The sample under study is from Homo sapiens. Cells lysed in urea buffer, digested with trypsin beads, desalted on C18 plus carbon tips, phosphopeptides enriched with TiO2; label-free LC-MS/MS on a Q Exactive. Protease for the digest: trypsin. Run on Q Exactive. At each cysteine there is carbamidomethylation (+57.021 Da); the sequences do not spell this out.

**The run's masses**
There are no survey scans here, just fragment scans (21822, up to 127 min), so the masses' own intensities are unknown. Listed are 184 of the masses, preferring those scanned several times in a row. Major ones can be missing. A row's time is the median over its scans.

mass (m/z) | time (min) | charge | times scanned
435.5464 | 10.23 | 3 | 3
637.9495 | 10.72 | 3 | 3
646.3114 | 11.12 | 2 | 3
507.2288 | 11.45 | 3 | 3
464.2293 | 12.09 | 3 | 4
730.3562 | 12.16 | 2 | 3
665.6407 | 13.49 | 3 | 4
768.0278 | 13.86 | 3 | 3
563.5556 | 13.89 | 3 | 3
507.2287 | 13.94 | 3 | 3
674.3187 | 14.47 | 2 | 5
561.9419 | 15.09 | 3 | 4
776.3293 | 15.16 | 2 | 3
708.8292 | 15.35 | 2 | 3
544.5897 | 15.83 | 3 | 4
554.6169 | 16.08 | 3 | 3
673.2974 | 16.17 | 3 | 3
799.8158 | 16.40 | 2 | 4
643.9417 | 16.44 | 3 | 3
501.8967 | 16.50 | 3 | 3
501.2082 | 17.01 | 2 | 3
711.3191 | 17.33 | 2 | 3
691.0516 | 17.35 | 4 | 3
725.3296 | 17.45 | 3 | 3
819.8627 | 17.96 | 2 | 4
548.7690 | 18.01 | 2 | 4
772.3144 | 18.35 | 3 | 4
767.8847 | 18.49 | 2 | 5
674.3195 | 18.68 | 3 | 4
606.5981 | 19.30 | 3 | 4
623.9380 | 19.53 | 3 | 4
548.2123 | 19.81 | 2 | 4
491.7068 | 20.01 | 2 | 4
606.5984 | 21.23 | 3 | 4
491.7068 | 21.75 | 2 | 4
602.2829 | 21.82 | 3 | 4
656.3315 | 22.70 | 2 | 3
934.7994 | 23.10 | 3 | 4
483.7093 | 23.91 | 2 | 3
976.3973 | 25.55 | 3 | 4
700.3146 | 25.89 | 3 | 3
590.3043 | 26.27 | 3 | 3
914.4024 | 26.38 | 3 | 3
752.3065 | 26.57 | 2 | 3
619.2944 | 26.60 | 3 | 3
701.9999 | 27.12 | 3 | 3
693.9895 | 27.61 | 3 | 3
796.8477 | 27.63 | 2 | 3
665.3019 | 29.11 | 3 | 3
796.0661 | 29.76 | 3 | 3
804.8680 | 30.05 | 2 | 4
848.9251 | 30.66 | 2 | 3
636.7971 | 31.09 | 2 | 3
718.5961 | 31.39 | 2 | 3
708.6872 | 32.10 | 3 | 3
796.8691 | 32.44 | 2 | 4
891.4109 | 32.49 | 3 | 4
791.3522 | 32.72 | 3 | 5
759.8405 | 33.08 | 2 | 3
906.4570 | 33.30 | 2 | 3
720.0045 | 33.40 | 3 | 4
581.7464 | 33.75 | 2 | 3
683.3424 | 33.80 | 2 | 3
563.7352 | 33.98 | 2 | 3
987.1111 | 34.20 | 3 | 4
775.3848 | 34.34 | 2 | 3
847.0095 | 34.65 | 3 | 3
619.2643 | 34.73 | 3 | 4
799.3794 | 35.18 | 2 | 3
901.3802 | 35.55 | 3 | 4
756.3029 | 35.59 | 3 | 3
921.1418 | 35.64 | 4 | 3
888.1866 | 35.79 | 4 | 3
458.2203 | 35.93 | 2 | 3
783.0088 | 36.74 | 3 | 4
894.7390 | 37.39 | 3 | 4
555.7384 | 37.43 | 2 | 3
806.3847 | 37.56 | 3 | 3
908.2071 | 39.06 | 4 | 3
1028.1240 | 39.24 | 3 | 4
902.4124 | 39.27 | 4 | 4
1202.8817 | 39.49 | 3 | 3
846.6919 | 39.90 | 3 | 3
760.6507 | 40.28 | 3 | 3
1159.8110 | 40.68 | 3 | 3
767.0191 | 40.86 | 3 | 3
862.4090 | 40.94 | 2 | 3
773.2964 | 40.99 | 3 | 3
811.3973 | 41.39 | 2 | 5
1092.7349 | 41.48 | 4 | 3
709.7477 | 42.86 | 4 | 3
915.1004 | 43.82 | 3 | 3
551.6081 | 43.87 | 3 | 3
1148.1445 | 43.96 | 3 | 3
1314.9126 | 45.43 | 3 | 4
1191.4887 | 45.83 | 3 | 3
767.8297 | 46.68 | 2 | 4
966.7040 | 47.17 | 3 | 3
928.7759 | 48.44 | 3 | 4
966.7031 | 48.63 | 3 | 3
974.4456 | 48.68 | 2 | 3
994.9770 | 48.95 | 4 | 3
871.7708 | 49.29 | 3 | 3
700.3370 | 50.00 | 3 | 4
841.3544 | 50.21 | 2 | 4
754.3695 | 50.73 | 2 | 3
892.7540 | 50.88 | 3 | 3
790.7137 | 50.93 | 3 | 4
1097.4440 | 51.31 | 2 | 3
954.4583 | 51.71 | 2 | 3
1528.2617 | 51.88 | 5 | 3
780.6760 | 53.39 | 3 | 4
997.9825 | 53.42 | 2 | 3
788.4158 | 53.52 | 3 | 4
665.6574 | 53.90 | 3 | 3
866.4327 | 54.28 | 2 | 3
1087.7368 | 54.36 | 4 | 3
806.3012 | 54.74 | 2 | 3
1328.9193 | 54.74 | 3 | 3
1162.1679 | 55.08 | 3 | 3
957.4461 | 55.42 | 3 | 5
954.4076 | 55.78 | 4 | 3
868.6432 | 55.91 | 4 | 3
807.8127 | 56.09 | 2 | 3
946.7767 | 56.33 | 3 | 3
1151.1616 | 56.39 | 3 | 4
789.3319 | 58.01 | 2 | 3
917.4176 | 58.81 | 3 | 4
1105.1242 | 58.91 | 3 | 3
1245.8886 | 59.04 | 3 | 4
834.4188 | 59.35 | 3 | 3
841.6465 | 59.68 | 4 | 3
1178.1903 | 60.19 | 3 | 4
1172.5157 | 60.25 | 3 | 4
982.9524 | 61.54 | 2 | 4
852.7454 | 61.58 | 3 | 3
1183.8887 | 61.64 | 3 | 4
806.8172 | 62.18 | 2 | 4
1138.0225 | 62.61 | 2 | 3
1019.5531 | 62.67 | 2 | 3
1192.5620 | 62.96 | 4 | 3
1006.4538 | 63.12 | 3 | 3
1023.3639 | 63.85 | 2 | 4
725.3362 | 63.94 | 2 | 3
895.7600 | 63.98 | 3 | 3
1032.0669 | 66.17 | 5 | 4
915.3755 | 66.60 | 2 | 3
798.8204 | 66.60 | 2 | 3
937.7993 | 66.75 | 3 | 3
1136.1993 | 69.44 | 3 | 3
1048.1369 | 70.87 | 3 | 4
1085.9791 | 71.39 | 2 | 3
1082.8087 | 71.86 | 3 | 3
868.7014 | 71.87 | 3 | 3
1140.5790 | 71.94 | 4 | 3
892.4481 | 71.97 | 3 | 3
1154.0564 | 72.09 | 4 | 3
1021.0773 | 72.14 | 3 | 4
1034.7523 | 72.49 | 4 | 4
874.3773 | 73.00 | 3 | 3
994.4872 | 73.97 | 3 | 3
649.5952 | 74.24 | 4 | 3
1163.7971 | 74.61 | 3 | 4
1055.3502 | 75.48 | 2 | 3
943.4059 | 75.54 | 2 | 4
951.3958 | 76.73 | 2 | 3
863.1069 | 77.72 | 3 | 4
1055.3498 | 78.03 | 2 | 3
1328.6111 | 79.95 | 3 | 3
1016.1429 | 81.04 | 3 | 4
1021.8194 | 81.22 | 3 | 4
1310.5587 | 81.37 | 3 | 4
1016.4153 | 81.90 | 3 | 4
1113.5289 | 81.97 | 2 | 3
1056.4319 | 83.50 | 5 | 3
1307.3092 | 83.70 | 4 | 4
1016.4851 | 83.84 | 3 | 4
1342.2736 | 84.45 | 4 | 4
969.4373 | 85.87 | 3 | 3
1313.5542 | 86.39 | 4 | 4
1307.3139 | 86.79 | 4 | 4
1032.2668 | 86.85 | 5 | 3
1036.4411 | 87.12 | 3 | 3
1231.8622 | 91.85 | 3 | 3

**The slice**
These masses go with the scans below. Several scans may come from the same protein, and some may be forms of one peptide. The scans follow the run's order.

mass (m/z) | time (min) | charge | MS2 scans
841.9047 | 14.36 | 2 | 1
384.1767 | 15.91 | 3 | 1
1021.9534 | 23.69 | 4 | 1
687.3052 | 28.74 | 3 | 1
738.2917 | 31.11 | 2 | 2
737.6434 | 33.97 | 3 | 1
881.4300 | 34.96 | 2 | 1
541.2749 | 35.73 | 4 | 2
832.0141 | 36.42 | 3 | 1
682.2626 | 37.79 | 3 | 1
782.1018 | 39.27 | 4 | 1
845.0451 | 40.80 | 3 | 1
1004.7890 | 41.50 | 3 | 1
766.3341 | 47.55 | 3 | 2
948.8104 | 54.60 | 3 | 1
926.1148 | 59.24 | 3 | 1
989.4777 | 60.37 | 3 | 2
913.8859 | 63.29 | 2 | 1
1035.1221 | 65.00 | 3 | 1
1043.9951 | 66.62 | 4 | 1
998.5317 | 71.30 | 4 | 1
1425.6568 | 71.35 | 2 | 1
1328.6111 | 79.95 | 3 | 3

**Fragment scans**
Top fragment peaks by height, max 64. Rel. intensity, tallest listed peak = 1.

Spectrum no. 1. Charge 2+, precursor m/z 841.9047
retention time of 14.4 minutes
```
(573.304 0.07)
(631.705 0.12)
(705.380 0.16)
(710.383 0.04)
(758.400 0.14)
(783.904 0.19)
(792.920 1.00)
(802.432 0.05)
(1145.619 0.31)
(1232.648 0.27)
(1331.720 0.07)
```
Candidate peptides:
1. S[Phospho]PSVSPSKQPVSTSSK [0.90]
Protein: Syndetin (VPS50, Q96JG6)
Labelled peaks: y7 705.380 | y15^2 758.400 | precursor-98^2 792.920 | y11 1145.619 | y12 1232.648 | y13 1331.720

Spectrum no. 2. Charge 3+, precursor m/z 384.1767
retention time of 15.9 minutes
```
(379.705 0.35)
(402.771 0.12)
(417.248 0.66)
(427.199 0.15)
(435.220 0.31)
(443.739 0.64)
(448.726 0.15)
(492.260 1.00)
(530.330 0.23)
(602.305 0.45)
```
Candidate peptides:
1. S[Phospho]PQRPGWSR [0.90]
Protein: Serine/arginine repetitive matrix protein 2 (SRRM2, Q9UQ35)
Labelled peaks: y6^2 379.705 | y7-17^2 435.220 | y7^2 443.739 | y8^2 492.260 | y5 602.305

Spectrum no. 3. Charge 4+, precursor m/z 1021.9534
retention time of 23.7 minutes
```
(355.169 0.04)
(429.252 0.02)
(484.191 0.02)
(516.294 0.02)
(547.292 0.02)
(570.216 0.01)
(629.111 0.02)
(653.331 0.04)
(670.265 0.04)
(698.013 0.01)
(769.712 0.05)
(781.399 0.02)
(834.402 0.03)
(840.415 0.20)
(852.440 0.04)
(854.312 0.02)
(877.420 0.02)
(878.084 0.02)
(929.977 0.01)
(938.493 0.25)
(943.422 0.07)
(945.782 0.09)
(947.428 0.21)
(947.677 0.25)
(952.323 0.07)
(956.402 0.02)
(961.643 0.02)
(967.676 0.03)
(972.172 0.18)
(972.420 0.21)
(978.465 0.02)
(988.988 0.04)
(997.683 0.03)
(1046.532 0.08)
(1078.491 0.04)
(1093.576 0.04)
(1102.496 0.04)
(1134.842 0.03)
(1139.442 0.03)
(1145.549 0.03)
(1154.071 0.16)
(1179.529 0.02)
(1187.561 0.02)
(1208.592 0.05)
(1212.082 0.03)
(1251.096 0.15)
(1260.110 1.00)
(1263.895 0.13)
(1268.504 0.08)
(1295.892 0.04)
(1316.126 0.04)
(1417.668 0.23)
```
Candidate peptides:
1. VT[Phospho]PQEEADSDVGEEPDSENTPQKADKDAGLAQHSGPQK [0.60]
2. VTPQEEADS[Phospho]DVGEEPDSENTPQKADKDAGLAQHSGPQK [0.25]
Too few site-determining ions to place the modification firmly.
Protein: FYVE, RhoGEF and PH domain-containing protein 3 (FGD3, Q5JSP0)
Labelled peaks under the best match: y4 429.252 | y11^2 547.292 | y6 653.331 | int. PQEEAD 670.265 | y22^3 769.712 | y7 781.399 | y24^3 840.415 | y8 852.440 | y18-17^2 929.977 | y18^2 938.493 | y28^3 978.465 | y11 1093.576 | y22-17^2 1145.549 | y22^2 1154.071 | y12 1208.592 | y24-18^2 1251.096 | y24^2 1260.110 | y25-17^2 1316.126 | y27^2 1417.668

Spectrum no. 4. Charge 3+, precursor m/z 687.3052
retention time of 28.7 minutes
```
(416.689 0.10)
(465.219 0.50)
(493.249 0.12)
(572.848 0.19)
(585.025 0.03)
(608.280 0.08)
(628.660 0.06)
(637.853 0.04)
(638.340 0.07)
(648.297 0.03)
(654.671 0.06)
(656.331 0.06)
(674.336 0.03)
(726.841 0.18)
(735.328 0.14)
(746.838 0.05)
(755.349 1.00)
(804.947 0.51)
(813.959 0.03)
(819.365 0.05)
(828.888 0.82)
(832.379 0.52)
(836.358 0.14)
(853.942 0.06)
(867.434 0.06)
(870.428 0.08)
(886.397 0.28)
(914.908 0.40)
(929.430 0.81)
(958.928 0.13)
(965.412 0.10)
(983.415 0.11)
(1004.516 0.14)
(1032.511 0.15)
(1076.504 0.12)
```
Candidate peptides:
1. ERTSS[Phospho]LTQFPPSQSEER at M+1 [0.35]
2. ERTS[Phospho]SLTQFPPSQSEER at M+1 [0.35]
3. ERT[Phospho]SSLTQFPPSQSEER at M+1 [0.15]
4. ERTSSLT[Phospho]QFPPSQSEER at M+1 [0.05]
Too few site-determining ions to place the modification firmly.
Protein: Ran-binding protein 3 (RANBP3, Q9H6Z4)
Labelled peaks under the best match: y7^2 416.689 | y8^2 465.219 | y5 648.297 | b6-98 656.331 | y6 735.328 | y7 832.379 | y8 929.430 | b8-18 965.412 | b8 983.415 | b9-98 1032.511 | y9 1076.504

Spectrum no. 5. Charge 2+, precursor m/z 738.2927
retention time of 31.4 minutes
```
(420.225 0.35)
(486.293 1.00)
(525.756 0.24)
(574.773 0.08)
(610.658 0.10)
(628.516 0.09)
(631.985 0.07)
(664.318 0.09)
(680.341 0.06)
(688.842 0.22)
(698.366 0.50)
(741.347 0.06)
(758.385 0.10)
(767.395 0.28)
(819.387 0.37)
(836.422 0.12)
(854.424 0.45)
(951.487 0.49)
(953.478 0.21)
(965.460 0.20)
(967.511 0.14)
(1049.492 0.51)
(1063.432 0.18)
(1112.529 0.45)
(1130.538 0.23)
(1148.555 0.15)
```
Candidate peptides:
1. SCFESS[Phospho]PDPELK [0.85]
2. SCFES[Phospho]SPDPELK [0.05]
Too few site-determining ions to place the modification firmly.
Protein: Serine/arginine repetitive matrix protein 2 (SRRM2, Q9UQ35)
Labelled peaks under the best match: y4 486.293 | y6 698.366 | y7-98 767.395 | y8-98 854.424 | y9-18 1063.432 | y10-98 1130.538

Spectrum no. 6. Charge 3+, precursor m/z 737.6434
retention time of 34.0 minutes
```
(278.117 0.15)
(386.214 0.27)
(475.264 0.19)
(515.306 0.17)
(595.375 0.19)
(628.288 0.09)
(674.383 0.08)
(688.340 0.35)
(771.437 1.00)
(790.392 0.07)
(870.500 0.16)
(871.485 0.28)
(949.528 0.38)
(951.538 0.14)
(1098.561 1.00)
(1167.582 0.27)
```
Candidate peptides:
1. SAYQEYDS[Phospho]DSDVPEELKR [0.15]
2. SAYQEYDSDS[Phospho]DVPEELKR [0.15]
3. S[Phospho]AYQEYDSDSDVPEELKR [0.10]
4. SAY[Phospho]QEYDSDSDVPEELKR [0.05]
Too few site-determining ions to place the modification firmly.
Protein: Syndetin (VPS50, Q96JG6), if the peptide is right
Labelled peaks under the best match: y6^2 386.214 | y5 674.383 | y6 771.437 | y7 870.500

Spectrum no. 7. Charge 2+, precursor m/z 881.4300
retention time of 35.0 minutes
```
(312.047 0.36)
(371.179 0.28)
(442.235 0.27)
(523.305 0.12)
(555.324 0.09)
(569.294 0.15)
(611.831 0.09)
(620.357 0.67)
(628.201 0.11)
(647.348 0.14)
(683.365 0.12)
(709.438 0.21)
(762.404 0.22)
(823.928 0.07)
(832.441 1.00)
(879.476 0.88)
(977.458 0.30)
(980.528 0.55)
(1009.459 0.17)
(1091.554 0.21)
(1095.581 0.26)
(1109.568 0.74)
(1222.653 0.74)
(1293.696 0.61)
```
Candidate peptides:
1. DALAALETPGRPS[Phospho]QQK [0.90]
Protein: DNA topoisomerase 2-binding protein 1 (TOPBP1, Q92547)
Labelled peaks: b5 442.235 | b6 555.324 | y5-98 569.294 | y11-98^2 611.831 | y12-98^2 647.348 | y15^2 823.928 | precursor-98^2 832.441 | y8-98 879.476 | y8 977.458 | y9-98 980.528 | b11 1095.581 | y10-98 1109.568 | y11-98 1222.653 | y12-98 1293.696

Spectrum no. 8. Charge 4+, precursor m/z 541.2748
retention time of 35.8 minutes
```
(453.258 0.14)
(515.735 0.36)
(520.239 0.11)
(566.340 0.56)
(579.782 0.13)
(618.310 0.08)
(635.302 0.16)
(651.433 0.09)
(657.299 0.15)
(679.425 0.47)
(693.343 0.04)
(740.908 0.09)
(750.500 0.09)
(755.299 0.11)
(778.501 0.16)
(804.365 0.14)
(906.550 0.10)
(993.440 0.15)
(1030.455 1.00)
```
Candidate peptides:
1. NRLS[Phospho]LLVQKPEFHEDTR [0.99]
Protein: Regulator of G-protein signaling 18 (RGS18, Q9NS28)
Labelled peaks: b4-98 453.258 | y8^2 515.735 | y4 520.239 | b5-98 566.340 | y9^2 579.782 | y10-17^2 635.302 | y5 657.299 | b6-98 679.425 | y11^2 693.343 | int. PEFHED 755.299 | b7-98 778.501 | y6 804.365 | b8-98 906.550 | y8 1030.455

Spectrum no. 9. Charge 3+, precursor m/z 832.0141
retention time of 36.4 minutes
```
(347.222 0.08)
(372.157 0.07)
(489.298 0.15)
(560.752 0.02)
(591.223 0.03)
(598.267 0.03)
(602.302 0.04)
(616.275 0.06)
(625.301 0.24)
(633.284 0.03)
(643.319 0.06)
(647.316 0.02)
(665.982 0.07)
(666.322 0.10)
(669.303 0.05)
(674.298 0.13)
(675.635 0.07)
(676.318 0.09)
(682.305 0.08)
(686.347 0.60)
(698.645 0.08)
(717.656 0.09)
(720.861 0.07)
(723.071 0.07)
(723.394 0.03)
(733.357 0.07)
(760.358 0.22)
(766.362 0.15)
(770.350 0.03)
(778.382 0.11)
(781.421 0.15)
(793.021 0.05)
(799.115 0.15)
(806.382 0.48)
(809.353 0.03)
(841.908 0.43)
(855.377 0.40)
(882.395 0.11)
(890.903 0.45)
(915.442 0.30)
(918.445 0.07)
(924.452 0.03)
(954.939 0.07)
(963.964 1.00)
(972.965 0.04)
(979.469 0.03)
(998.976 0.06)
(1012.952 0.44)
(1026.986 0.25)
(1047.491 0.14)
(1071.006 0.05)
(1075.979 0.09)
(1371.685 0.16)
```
Candidate peptides:
1. TGSGS[Phospho]PFAGNS[Phospho]PAREGEQDAASLK [0.75]
2. TGS[Phospho]GSPFAGNS[Phospho]PAREGEQDAASLK [0.05]
3. T[Phospho]GSGSPFAGNS[Phospho]PAREGEQDAASLK [0.05]
Too few site-determining ions to place the modification firmly.
Protein: Zinc finger CCCH domain-containing protein 4 (ZC3H4, Q9UPT8)
Labelled peaks under the best match: b5-98 372.157 | y5 489.298 | y11^2 602.302 | b7-98 616.275 | y13^2 686.347 | y14-98^2 720.861 | y16-98^2 806.382 | y17-98^2 841.908 | y16^2 855.377 | y17-17^2 882.395 | y17^2 890.903 | y18-98^2 915.442 | y9 918.445 | y19-98^2 963.964 | y19^2 1012.952 | y10 1047.491 | y21-98^2 1075.979 | y13 1371.685

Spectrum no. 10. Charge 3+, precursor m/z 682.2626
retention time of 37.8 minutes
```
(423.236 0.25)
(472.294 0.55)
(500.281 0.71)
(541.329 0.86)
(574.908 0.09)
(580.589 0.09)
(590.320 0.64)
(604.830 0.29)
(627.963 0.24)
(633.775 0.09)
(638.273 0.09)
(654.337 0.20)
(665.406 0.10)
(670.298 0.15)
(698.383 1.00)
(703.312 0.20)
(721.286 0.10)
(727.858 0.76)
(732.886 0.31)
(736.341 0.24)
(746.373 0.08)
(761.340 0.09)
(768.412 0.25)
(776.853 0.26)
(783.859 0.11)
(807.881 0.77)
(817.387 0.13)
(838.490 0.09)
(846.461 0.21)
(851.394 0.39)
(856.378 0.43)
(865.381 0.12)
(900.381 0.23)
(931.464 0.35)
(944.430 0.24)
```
Candidate peptides:
1. M[Oxidation]SCFS[Phospho]RPSMS[Phospho]PTPLDR [0.45]
2. M[Oxidation]SCFSRPS[Phospho]MS[Phospho]PTPLDR [0.40]
Too few site-determining ions to place the modification firmly.
Protein: Serine/arginine repetitive matrix protein 2 (SRRM2, Q9UQ35)
Labelled peaks under the best match: y4 500.281 | y6 698.383 | y12-98^2 703.312 | y13-98^2 776.853 | y7 865.381 | y15-98^2 900.381

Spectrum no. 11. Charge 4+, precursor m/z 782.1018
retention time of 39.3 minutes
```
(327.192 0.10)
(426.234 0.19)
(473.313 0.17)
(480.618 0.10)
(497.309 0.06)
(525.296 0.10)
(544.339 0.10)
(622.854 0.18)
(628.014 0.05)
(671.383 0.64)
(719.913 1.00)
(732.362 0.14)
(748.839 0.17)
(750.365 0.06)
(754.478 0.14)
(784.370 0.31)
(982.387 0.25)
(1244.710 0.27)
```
Candidate peptides:
1. PTAGVVQEEEEDNLEY[Phospho]DSDGNPIAPTKK [0.30]
2. PTAGVVQEEEEDNLEYDS[Phospho]DGNPIAPTKK [0.30]
Too few site-determining ions to place the modification firmly.
Protein: ATP-dependent RNA helicase DDX42 (DDX42, Q86XP3), if the peptide is right
Labelled peaks under the best match: b5 426.234 | y4 473.313 | a6 497.309 | b6 525.296 | y5 544.339 | y7 754.478

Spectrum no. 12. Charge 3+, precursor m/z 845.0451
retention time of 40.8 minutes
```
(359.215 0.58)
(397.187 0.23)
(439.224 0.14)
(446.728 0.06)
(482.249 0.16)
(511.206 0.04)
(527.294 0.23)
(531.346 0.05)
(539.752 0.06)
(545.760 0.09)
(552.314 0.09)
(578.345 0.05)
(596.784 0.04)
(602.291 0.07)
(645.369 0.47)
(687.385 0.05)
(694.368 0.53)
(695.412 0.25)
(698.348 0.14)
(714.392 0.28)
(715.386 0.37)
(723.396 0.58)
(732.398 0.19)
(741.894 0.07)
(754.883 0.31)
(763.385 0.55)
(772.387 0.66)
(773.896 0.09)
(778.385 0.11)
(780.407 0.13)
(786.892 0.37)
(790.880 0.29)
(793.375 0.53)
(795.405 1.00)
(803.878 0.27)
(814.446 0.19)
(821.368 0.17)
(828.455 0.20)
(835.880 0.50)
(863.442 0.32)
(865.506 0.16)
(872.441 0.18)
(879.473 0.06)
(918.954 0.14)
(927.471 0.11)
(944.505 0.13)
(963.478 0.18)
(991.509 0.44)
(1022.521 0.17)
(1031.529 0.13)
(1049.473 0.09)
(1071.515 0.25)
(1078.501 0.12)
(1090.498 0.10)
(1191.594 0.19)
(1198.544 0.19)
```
Candidate peptides:
1. AGM[Oxidation]SSNQSISS[Phospho]PVLDAVPRT[Phospho]PSR [0.50]
2. AGM[Oxidation]SSNQSISS[Phospho]PVLDAVPRTPS[Phospho]R [0.20]
3. AGM[Oxidation]SSNQSIS[Phospho]SPVLDAVPRT[Phospho]PSR [0.10]
Too few site-determining ions to place the modification firmly.
Protein: Serine/arginine repetitive matrix protein 2 (SRRM2, Q9UQ35)
Labelled peaks under the best match: y6^2 397.187 | y7^2 446.728 | y8^2 482.249 | y9^2 539.752 | y12-98^2 645.369 | y12^2 694.368 | y14-98^2 772.387 | y6 793.375 | y14^2 821.368 | y8-98 865.506 | y16-98^2 872.441 | y8 963.478 | y9 1078.501 | y10 1191.594

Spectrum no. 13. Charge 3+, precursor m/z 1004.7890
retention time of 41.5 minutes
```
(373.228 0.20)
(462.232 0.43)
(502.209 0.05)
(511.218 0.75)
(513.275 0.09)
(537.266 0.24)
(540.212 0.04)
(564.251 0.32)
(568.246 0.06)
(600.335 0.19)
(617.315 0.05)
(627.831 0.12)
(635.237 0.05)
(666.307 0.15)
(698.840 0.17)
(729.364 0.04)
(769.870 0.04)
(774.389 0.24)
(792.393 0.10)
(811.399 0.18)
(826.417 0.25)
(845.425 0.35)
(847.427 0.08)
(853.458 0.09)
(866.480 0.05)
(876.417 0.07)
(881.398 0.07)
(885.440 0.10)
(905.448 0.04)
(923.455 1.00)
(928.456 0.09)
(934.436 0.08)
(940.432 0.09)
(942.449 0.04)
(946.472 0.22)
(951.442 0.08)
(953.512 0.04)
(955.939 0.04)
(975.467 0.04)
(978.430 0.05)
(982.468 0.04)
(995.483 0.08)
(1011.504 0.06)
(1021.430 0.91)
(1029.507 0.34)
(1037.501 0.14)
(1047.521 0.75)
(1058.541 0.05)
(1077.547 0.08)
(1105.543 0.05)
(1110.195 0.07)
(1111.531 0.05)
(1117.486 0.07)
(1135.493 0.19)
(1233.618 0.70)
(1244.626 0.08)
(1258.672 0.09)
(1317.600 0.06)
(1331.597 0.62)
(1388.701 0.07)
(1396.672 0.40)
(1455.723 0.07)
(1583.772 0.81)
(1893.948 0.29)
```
Candidate peptides:
1. HGGSPQPLATTPLS[Phospho]QEPVNPPSEAS[Phospho]PTR [0.80]
2. HGGSPQPLATTPLS[Phospho]QEPVNPPSEASPT[Phospho]R [0.05]
Too few site-determining ions to place the modification firmly.
Protein: Serine/arginine repetitive matrix protein 2 (SRRM2, Q9UQ35)
Labelled peaks under the best match: y9-98^2 462.232 | y9-18^2 502.209 | y9^2 511.218 | y5-98 513.275 | y4 540.212 | b6 564.251 | y10^2 568.246 | y12-98^2 617.315 | y12^2 666.307 | y7-98 729.364 | b8 774.389 | b16-98^2 792.393 | y8-98 826.417 | b9 845.425 | b17-17^2 881.398 | y9-98 923.455 | b10-18 928.456 | y17-98^2 934.436 | b10 946.472 | y9 1021.430 | b11-18 1029.507 | y10-98 1037.501 | b11 1047.521 | y10 1135.493 | y12-98 1233.618 | y12 1331.597 | b16-98 1583.772 | b19-98 1893.948

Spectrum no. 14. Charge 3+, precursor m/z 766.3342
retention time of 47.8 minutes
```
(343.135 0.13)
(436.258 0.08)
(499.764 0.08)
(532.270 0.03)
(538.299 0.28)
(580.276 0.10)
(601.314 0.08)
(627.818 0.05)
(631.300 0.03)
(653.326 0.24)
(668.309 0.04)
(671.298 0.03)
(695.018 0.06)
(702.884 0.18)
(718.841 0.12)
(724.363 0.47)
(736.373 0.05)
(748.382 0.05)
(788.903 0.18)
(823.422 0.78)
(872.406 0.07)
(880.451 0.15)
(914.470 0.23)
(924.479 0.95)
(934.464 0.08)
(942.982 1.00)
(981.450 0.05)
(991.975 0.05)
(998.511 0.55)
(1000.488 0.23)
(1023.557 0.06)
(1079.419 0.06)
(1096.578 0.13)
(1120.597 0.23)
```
Candidate peptides:
1. TDGS[Phospho]IS[Phospho]GDRQPVTVADYISR [0.75]
2. T[Phospho]DGSIS[Phospho]GDRQPVTVADYISR [0.20]
Too few site-determining ions to place the modification firmly.
Protein: RNA-binding protein FXR2 (FXR2, P51116)
Labelled peaks under the best match: y4 538.299 | y5 653.326 | y12^2 702.884 | y6 724.363 | y14^2 788.903 | y15^2 872.406 | y8 924.479 | y18-98^2 991.975 | y9 1023.557 | b10-98 1079.419 | y10 1120.597

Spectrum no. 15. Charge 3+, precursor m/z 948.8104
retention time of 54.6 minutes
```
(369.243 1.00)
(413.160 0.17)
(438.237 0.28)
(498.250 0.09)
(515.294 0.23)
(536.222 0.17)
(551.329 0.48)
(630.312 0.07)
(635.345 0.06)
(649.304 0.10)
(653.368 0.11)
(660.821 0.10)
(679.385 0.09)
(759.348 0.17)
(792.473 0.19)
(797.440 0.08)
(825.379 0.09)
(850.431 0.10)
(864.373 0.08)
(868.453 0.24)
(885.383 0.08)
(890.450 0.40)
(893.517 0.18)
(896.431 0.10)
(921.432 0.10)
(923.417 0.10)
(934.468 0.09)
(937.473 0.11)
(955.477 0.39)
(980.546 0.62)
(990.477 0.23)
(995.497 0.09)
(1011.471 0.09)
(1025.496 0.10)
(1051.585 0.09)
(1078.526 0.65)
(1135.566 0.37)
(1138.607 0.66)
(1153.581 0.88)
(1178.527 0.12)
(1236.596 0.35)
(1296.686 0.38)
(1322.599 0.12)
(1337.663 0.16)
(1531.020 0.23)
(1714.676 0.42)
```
Candidate peptides:
1. ASVGPLQSGASPTPSISASASTLQLS[Phospho]PPR [0.99]
Protein: Zinc finger protein 280D (ZNF280D, Q6N043)
Labelled peaks: y4-98 438.237 | y4 536.222 | y5-98 551.329 | b7-18 635.345 | y5 649.304 | b7 653.368 | y6-98 679.385 | y6-18 759.348 | y7-98 792.473 | y16-98^2 797.440 | b10-18 850.431 | b10 868.453 | y7 890.450 | y8-98 893.517 | b11-18 937.473 | b11 955.477 | y9-98 980.546 | y10-98 1051.585 | y9 1078.526 | b13-18 1135.566 | y11-98 1138.607 | b13 1153.581 | y11 1236.596 | y13-98 1296.686 | b15 1337.663

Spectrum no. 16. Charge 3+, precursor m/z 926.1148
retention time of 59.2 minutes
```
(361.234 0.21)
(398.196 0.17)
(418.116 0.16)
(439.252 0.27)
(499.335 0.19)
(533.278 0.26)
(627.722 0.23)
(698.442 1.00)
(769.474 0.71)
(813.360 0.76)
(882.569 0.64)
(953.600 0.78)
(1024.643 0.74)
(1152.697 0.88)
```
Candidate peptides:
1. EEVLS[Phospho]ESEAENQQAGAAALAPEIVIK [0.35]
2. EEVLSES[Phospho]EAENQQAGAAALAPEIVIK [0.25]
Too few site-determining ions to place the modification firmly.
Protein: Anaphase-promoting complex subunit 4 (ANAPC4, Q9UJX5), if the peptide is right
Labelled peaks under the best match: int. PEIV 439.252 | y6 698.442 | y7 769.474 | y8 882.569 | y9 953.600 | y10 1024.643 | y12 1152.697

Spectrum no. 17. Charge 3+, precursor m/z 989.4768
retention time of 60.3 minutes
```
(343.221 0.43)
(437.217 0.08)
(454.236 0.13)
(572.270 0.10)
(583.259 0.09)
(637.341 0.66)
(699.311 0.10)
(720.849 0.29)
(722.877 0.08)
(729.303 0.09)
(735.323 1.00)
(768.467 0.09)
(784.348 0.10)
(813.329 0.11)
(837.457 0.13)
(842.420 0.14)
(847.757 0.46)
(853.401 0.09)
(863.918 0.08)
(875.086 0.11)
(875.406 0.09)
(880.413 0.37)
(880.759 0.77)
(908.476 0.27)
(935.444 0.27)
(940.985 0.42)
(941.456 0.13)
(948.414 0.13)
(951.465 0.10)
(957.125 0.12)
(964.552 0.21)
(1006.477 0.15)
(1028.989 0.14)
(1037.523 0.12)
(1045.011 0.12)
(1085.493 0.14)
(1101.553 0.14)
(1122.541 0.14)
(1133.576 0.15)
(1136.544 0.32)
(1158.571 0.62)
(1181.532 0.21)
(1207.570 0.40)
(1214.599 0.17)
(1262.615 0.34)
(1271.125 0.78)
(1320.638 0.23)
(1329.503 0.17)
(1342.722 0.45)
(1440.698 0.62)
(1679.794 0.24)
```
Candidate peptides:
1. IDVPQDLEDDLTATPLSHATVPQS[Phospho]PAR [0.90]
Protein: SNF-related serine/threonine-protein kinase (SNRK, Q9NRH2)
Labelled peaks: y10^2 572.270 | y6-98 637.341 | y13^2 720.849 | y6 735.323 | y8-98 837.457 | y8 935.444 | y9 1006.477 | y19^2 1028.989 | y22-98^2 1158.571 | y22^2 1207.570 | y24-98^2 1271.125 | y13-98 1342.722 | y13 1440.698

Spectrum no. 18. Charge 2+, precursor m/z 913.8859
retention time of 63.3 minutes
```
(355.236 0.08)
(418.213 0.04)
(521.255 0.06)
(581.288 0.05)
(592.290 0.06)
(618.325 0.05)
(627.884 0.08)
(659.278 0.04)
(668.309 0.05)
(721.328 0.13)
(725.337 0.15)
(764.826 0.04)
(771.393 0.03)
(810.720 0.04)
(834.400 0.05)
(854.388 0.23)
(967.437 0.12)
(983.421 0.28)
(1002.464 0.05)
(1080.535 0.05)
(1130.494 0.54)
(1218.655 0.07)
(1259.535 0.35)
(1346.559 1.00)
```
Candidate peptides:
1. S[Phospho]LSLSEFEEGSYGWR [0.55]
2. SLS[Phospho]LSEFEEGSYGWR [0.40]
Too few site-determining ions to place the modification firmly.
Protein: Solute carrier organic anion transporter family member 4C1 (SLCO4C1, Q6ZQN7)
Labelled peaks under the best match: y3 418.213 | y4 581.288 | y5 668.309 | y12-18^2 721.328 | y6 725.337 | y13-18^2 764.826 | y7 854.388 | y8 983.421 | y9 1130.494 | y10 1259.535 | y11 1346.559

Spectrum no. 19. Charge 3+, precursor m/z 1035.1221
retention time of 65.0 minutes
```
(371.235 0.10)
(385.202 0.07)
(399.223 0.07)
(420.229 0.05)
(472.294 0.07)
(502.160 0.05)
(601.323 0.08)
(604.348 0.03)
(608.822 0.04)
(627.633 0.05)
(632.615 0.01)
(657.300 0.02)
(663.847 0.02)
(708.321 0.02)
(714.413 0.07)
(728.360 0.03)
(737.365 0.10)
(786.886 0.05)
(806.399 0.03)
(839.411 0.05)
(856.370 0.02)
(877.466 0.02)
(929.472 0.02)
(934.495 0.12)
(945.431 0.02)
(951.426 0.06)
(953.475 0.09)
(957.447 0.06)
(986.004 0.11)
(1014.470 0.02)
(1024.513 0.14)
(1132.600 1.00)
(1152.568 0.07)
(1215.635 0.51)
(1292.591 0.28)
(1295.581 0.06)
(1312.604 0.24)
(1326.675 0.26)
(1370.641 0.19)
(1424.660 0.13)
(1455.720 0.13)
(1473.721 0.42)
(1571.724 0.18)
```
Candidate peptides:
1. GPS[Phospho]PTPEDVSMKEENLCQAFSDALLCK [0.65]
2. GPSPT[Phospho]PEDVSMKEENLCQAFSDALLCK [0.25]
Too few site-determining ions to place the modification firmly.
Protein: G2/mitotic-specific cyclin-B2 (CCNB2, O95067)
Labelled peaks under the best match: y3 420.229 | y5 604.348 | y7 806.399 | y8 953.475 | y9 1024.513 | y10 1152.568 | y22^2 1292.591 | y11-17 1295.581 | y11 1312.604

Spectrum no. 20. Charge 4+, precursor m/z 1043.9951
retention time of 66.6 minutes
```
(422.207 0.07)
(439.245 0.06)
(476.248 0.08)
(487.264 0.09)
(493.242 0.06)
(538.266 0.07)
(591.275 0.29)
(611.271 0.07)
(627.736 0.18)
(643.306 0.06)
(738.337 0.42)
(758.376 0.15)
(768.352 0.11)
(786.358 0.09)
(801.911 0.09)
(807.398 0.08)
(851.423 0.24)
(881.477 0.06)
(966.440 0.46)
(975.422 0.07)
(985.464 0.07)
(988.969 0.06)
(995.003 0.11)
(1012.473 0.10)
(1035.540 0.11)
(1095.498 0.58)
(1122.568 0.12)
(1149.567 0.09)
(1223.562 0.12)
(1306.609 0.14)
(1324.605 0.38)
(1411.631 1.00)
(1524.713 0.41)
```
Candidate peptides:
1. EQLSAQELM[Oxidation]ESGLQIQKS[Phospho]PEPEVLSTQEDLFDQSNK at M+1 [0.85]
Protein: TP53-binding protein 1 (TP53BP1, Q12888)
Labelled peaks: y4 476.248 | y5 591.275 | y6 738.337 | b7-18 768.352 | b7 786.358 | y7 851.423 | y8 966.440 | y9 1095.498 | y10 1223.562 | y22^2 1306.609 | y11 1324.605 | y12 1411.631 | y13 1524.713

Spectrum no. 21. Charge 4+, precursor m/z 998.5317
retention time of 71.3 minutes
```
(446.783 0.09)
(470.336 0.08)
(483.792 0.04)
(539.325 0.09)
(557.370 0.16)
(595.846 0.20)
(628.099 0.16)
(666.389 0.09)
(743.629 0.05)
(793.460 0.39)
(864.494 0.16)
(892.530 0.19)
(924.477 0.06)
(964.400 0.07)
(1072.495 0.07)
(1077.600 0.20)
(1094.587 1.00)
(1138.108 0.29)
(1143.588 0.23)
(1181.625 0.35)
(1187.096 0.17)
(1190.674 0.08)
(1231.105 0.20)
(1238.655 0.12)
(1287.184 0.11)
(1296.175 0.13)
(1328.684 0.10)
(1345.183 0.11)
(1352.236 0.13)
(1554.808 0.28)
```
Candidate peptides:
1. NVAKPSPVVGQLIDLSSPLIQLS[Phospho]PEADKENVDSPLLK [0.85]
Protein: G2 and S phase-expressed protein 1 (GTSE1, Q9NYZ3)
Labelled peaks: y4 470.336 | y5 557.370 | b12^2 595.846 | b8 793.460 | b9 892.530 | b11 1077.600 | y20-98^2 1094.587 | y21-98^2 1138.108 | y20^2 1143.588 | y22-98^2 1181.625 | y21^2 1187.096 | b12 1190.674 | y23^2 1287.184 | y12 1328.684 | y25-98^2 1352.236 | y14 1554.808

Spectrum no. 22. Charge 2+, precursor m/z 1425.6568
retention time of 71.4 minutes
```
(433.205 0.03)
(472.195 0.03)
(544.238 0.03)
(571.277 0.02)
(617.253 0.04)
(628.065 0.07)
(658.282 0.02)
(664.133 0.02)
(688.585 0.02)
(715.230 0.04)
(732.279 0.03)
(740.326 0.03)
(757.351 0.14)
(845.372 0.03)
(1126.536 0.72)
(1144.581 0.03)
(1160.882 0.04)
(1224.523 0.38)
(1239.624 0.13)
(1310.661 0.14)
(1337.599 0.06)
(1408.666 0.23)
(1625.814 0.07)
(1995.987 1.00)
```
Candidate peptides:
1. WVEENVPSSVTDVALPALLDS[Phospho]DEER [0.90]
Protein: Transmembrane protein 87A (TMEM87A, Q8NBN3)
Labelled peaks: y3 433.205 | b4 544.238 | y5-98 617.253 | b5 658.282 | y5 715.230 | y6-98 732.279 | b6-17 740.326 | b6 757.351 | y7-98 845.372 | y10-98 1126.536 | y10 1224.523 | y11-98 1239.624 | y12-98 1310.661 | y11 1337.599 | y15-98 1625.814 | y19-98 1995.987

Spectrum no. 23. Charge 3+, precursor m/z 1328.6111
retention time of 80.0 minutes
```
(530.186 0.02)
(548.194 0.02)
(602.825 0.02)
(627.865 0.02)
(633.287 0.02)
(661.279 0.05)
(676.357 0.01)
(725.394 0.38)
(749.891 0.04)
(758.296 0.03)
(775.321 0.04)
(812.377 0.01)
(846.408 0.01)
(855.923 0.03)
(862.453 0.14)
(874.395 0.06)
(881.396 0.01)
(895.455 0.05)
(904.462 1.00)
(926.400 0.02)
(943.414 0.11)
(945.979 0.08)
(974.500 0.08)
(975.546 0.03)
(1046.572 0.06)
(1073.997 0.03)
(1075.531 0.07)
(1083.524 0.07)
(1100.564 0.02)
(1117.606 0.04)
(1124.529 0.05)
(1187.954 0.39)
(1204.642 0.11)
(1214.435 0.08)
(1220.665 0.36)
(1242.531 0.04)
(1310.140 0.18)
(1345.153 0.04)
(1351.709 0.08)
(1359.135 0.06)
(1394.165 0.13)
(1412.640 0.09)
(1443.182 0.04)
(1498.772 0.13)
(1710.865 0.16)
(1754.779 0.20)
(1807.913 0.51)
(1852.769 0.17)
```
Candidate peptides:
1. LLPNGDYLNVS[Phospho]PSDAVTTGT[Phospho]PPDFFSAALHPGGEPLR at M+1 [0.70]
2. LLPNGDY[Phospho]LNVSPSDAVTTGT[Phospho]PPDFFSAALHPGGEPLR at M+1 [0.10]
Too few site-determining ions to place the modification firmly.
Protein: Insulin receptor substrate 2 (IRS2, Q9Y4H2), if the peptide is right
Labelled peaks under the best match: y12^2 602.825 | y13^2 676.357 | y7 725.394 | y14^2 749.891 | y16^2 855.923 | y8 862.453 | y17-18^2 895.455 | y17^2 904.462 | y18-98^2 945.979 | y19-98^2 974.500 | y9 975.546 | y10 1046.572 | y20^2 1073.997 | y21-98^2 1075.531 | y11 1117.606 | y21^2 1124.529 | y12 1204.642 | y26-98^2 1310.140 | y13 1351.709 | y26^2 1359.135 | y28-98^2 1443.182 | y14 1498.772 | y16 1710.865 | y17 1807.913

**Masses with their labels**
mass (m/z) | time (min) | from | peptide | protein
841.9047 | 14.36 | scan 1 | S[Phospho]PSVSPSKQPVSTSSK | VPS50
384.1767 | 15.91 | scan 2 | S[Phospho]PQRPGWSR | SRRM2
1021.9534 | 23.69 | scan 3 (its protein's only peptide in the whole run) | VT[Phospho]PQEEADSDVGEEPDSENTPQKADKDAGLAQHSGPQK (site uncertain) | FGD3 (rests on one peptide)
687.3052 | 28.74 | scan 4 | ERTSS[Phospho]LTQFPPSQSEER at M+1 (site uncertain) | RANBP3
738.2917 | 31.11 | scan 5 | SCFESS[Phospho]PDPELK (site uncertain) | SRRM2
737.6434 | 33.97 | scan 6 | SAYQEYDS[Phospho]DSDVPEELKR (only a guess) | VPS50, if the peptide is right
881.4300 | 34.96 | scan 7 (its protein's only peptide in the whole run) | DALAALETPGRPS[Phospho]QQK | TOPBP1 (rests on one peptide)
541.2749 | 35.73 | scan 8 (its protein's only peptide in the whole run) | NRLS[Phospho]LLVQKPEFHEDTR | RGS18 (rests on one peptide)
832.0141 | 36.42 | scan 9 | TGSGS[Phospho]PFAGNS[Phospho]PAREGEQDAASLK (site uncertain) | ZC3H4
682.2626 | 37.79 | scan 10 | M[Oxidation]SCFS[Phospho]RPSMS[Phospho]PTPLDR (site uncertain) | SRRM2
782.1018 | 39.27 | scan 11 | PTAGVVQEEEEDNLEY[Phospho]DSDGNPIAPTKK (only a guess) | DDX42, if the peptide is right
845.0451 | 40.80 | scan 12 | AGM[Oxidation]SSNQSISS[Phospho]PVLDAVPRT[Phospho]PSR (site uncertain) | SRRM2
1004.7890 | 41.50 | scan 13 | HGGSPQPLATTPLS[Phospho]QEPVNPPSEAS[Phospho]PTR (site uncertain) | SRRM2
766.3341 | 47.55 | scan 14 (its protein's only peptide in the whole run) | TDGS[Phospho]IS[Phospho]GDRQPVTVADYISR (site uncertain) | FXR2 (rests on one peptide)
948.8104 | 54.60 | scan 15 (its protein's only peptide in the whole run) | ASVGPLQSGASPTPSISASASTLQLS[Phospho]PPR | ZNF280D (rests on one peptide)
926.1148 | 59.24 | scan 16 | EEVLS[Phospho]ESEAENQQAGAAALAPEIVIK (only a guess) | ANAPC4, if the peptide is right
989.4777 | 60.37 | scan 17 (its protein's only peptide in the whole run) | IDVPQDLEDDLTATPLSHATVPQS[Phospho]PAR | SNRK (rests on one peptide)
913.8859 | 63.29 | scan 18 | S[Phospho]LSLSEFEEGSYGWR (site uncertain) | SLCO4C1
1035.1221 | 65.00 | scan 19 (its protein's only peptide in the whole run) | GPS[Phospho]PTPEDVSMKEENLCQAFSDALLCK (site uncertain) | CCNB2 (rests on one peptide)
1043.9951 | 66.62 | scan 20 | EQLSAQELM[Oxidation]ESGLQIQKS[Phospho]PEPEVLSTQEDLFDQSNK at M+1 | TP53BP1
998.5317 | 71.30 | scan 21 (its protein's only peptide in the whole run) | NVAKPSPVVGQLIDLSSPLIQLS[Phospho]PEADKENVDSPLLK | GTSE1 (rests on one peptide)
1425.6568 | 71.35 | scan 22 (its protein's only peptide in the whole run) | WVEENVPSSVTDVALPALLDS[Phospho]DEER | TMEM87A (rests on one peptide)
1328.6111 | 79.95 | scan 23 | LLPNGDYLNVS[Phospho]PSDAVTTGT[Phospho]PPDFFSAALHPGGEPLR at M+1 (uncertain) | IRS2, if the peptide is right

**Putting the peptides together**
- Scans 2, 5, 10, 12 and 13: 5 peptides of Serine/arginine repetitive matrix protein 2 (SRRM2, Q9UQ35). These scans cover residues 374-401, 536-544, 871-882, 1394-1416 and 2114-2129 of its 2752 residues.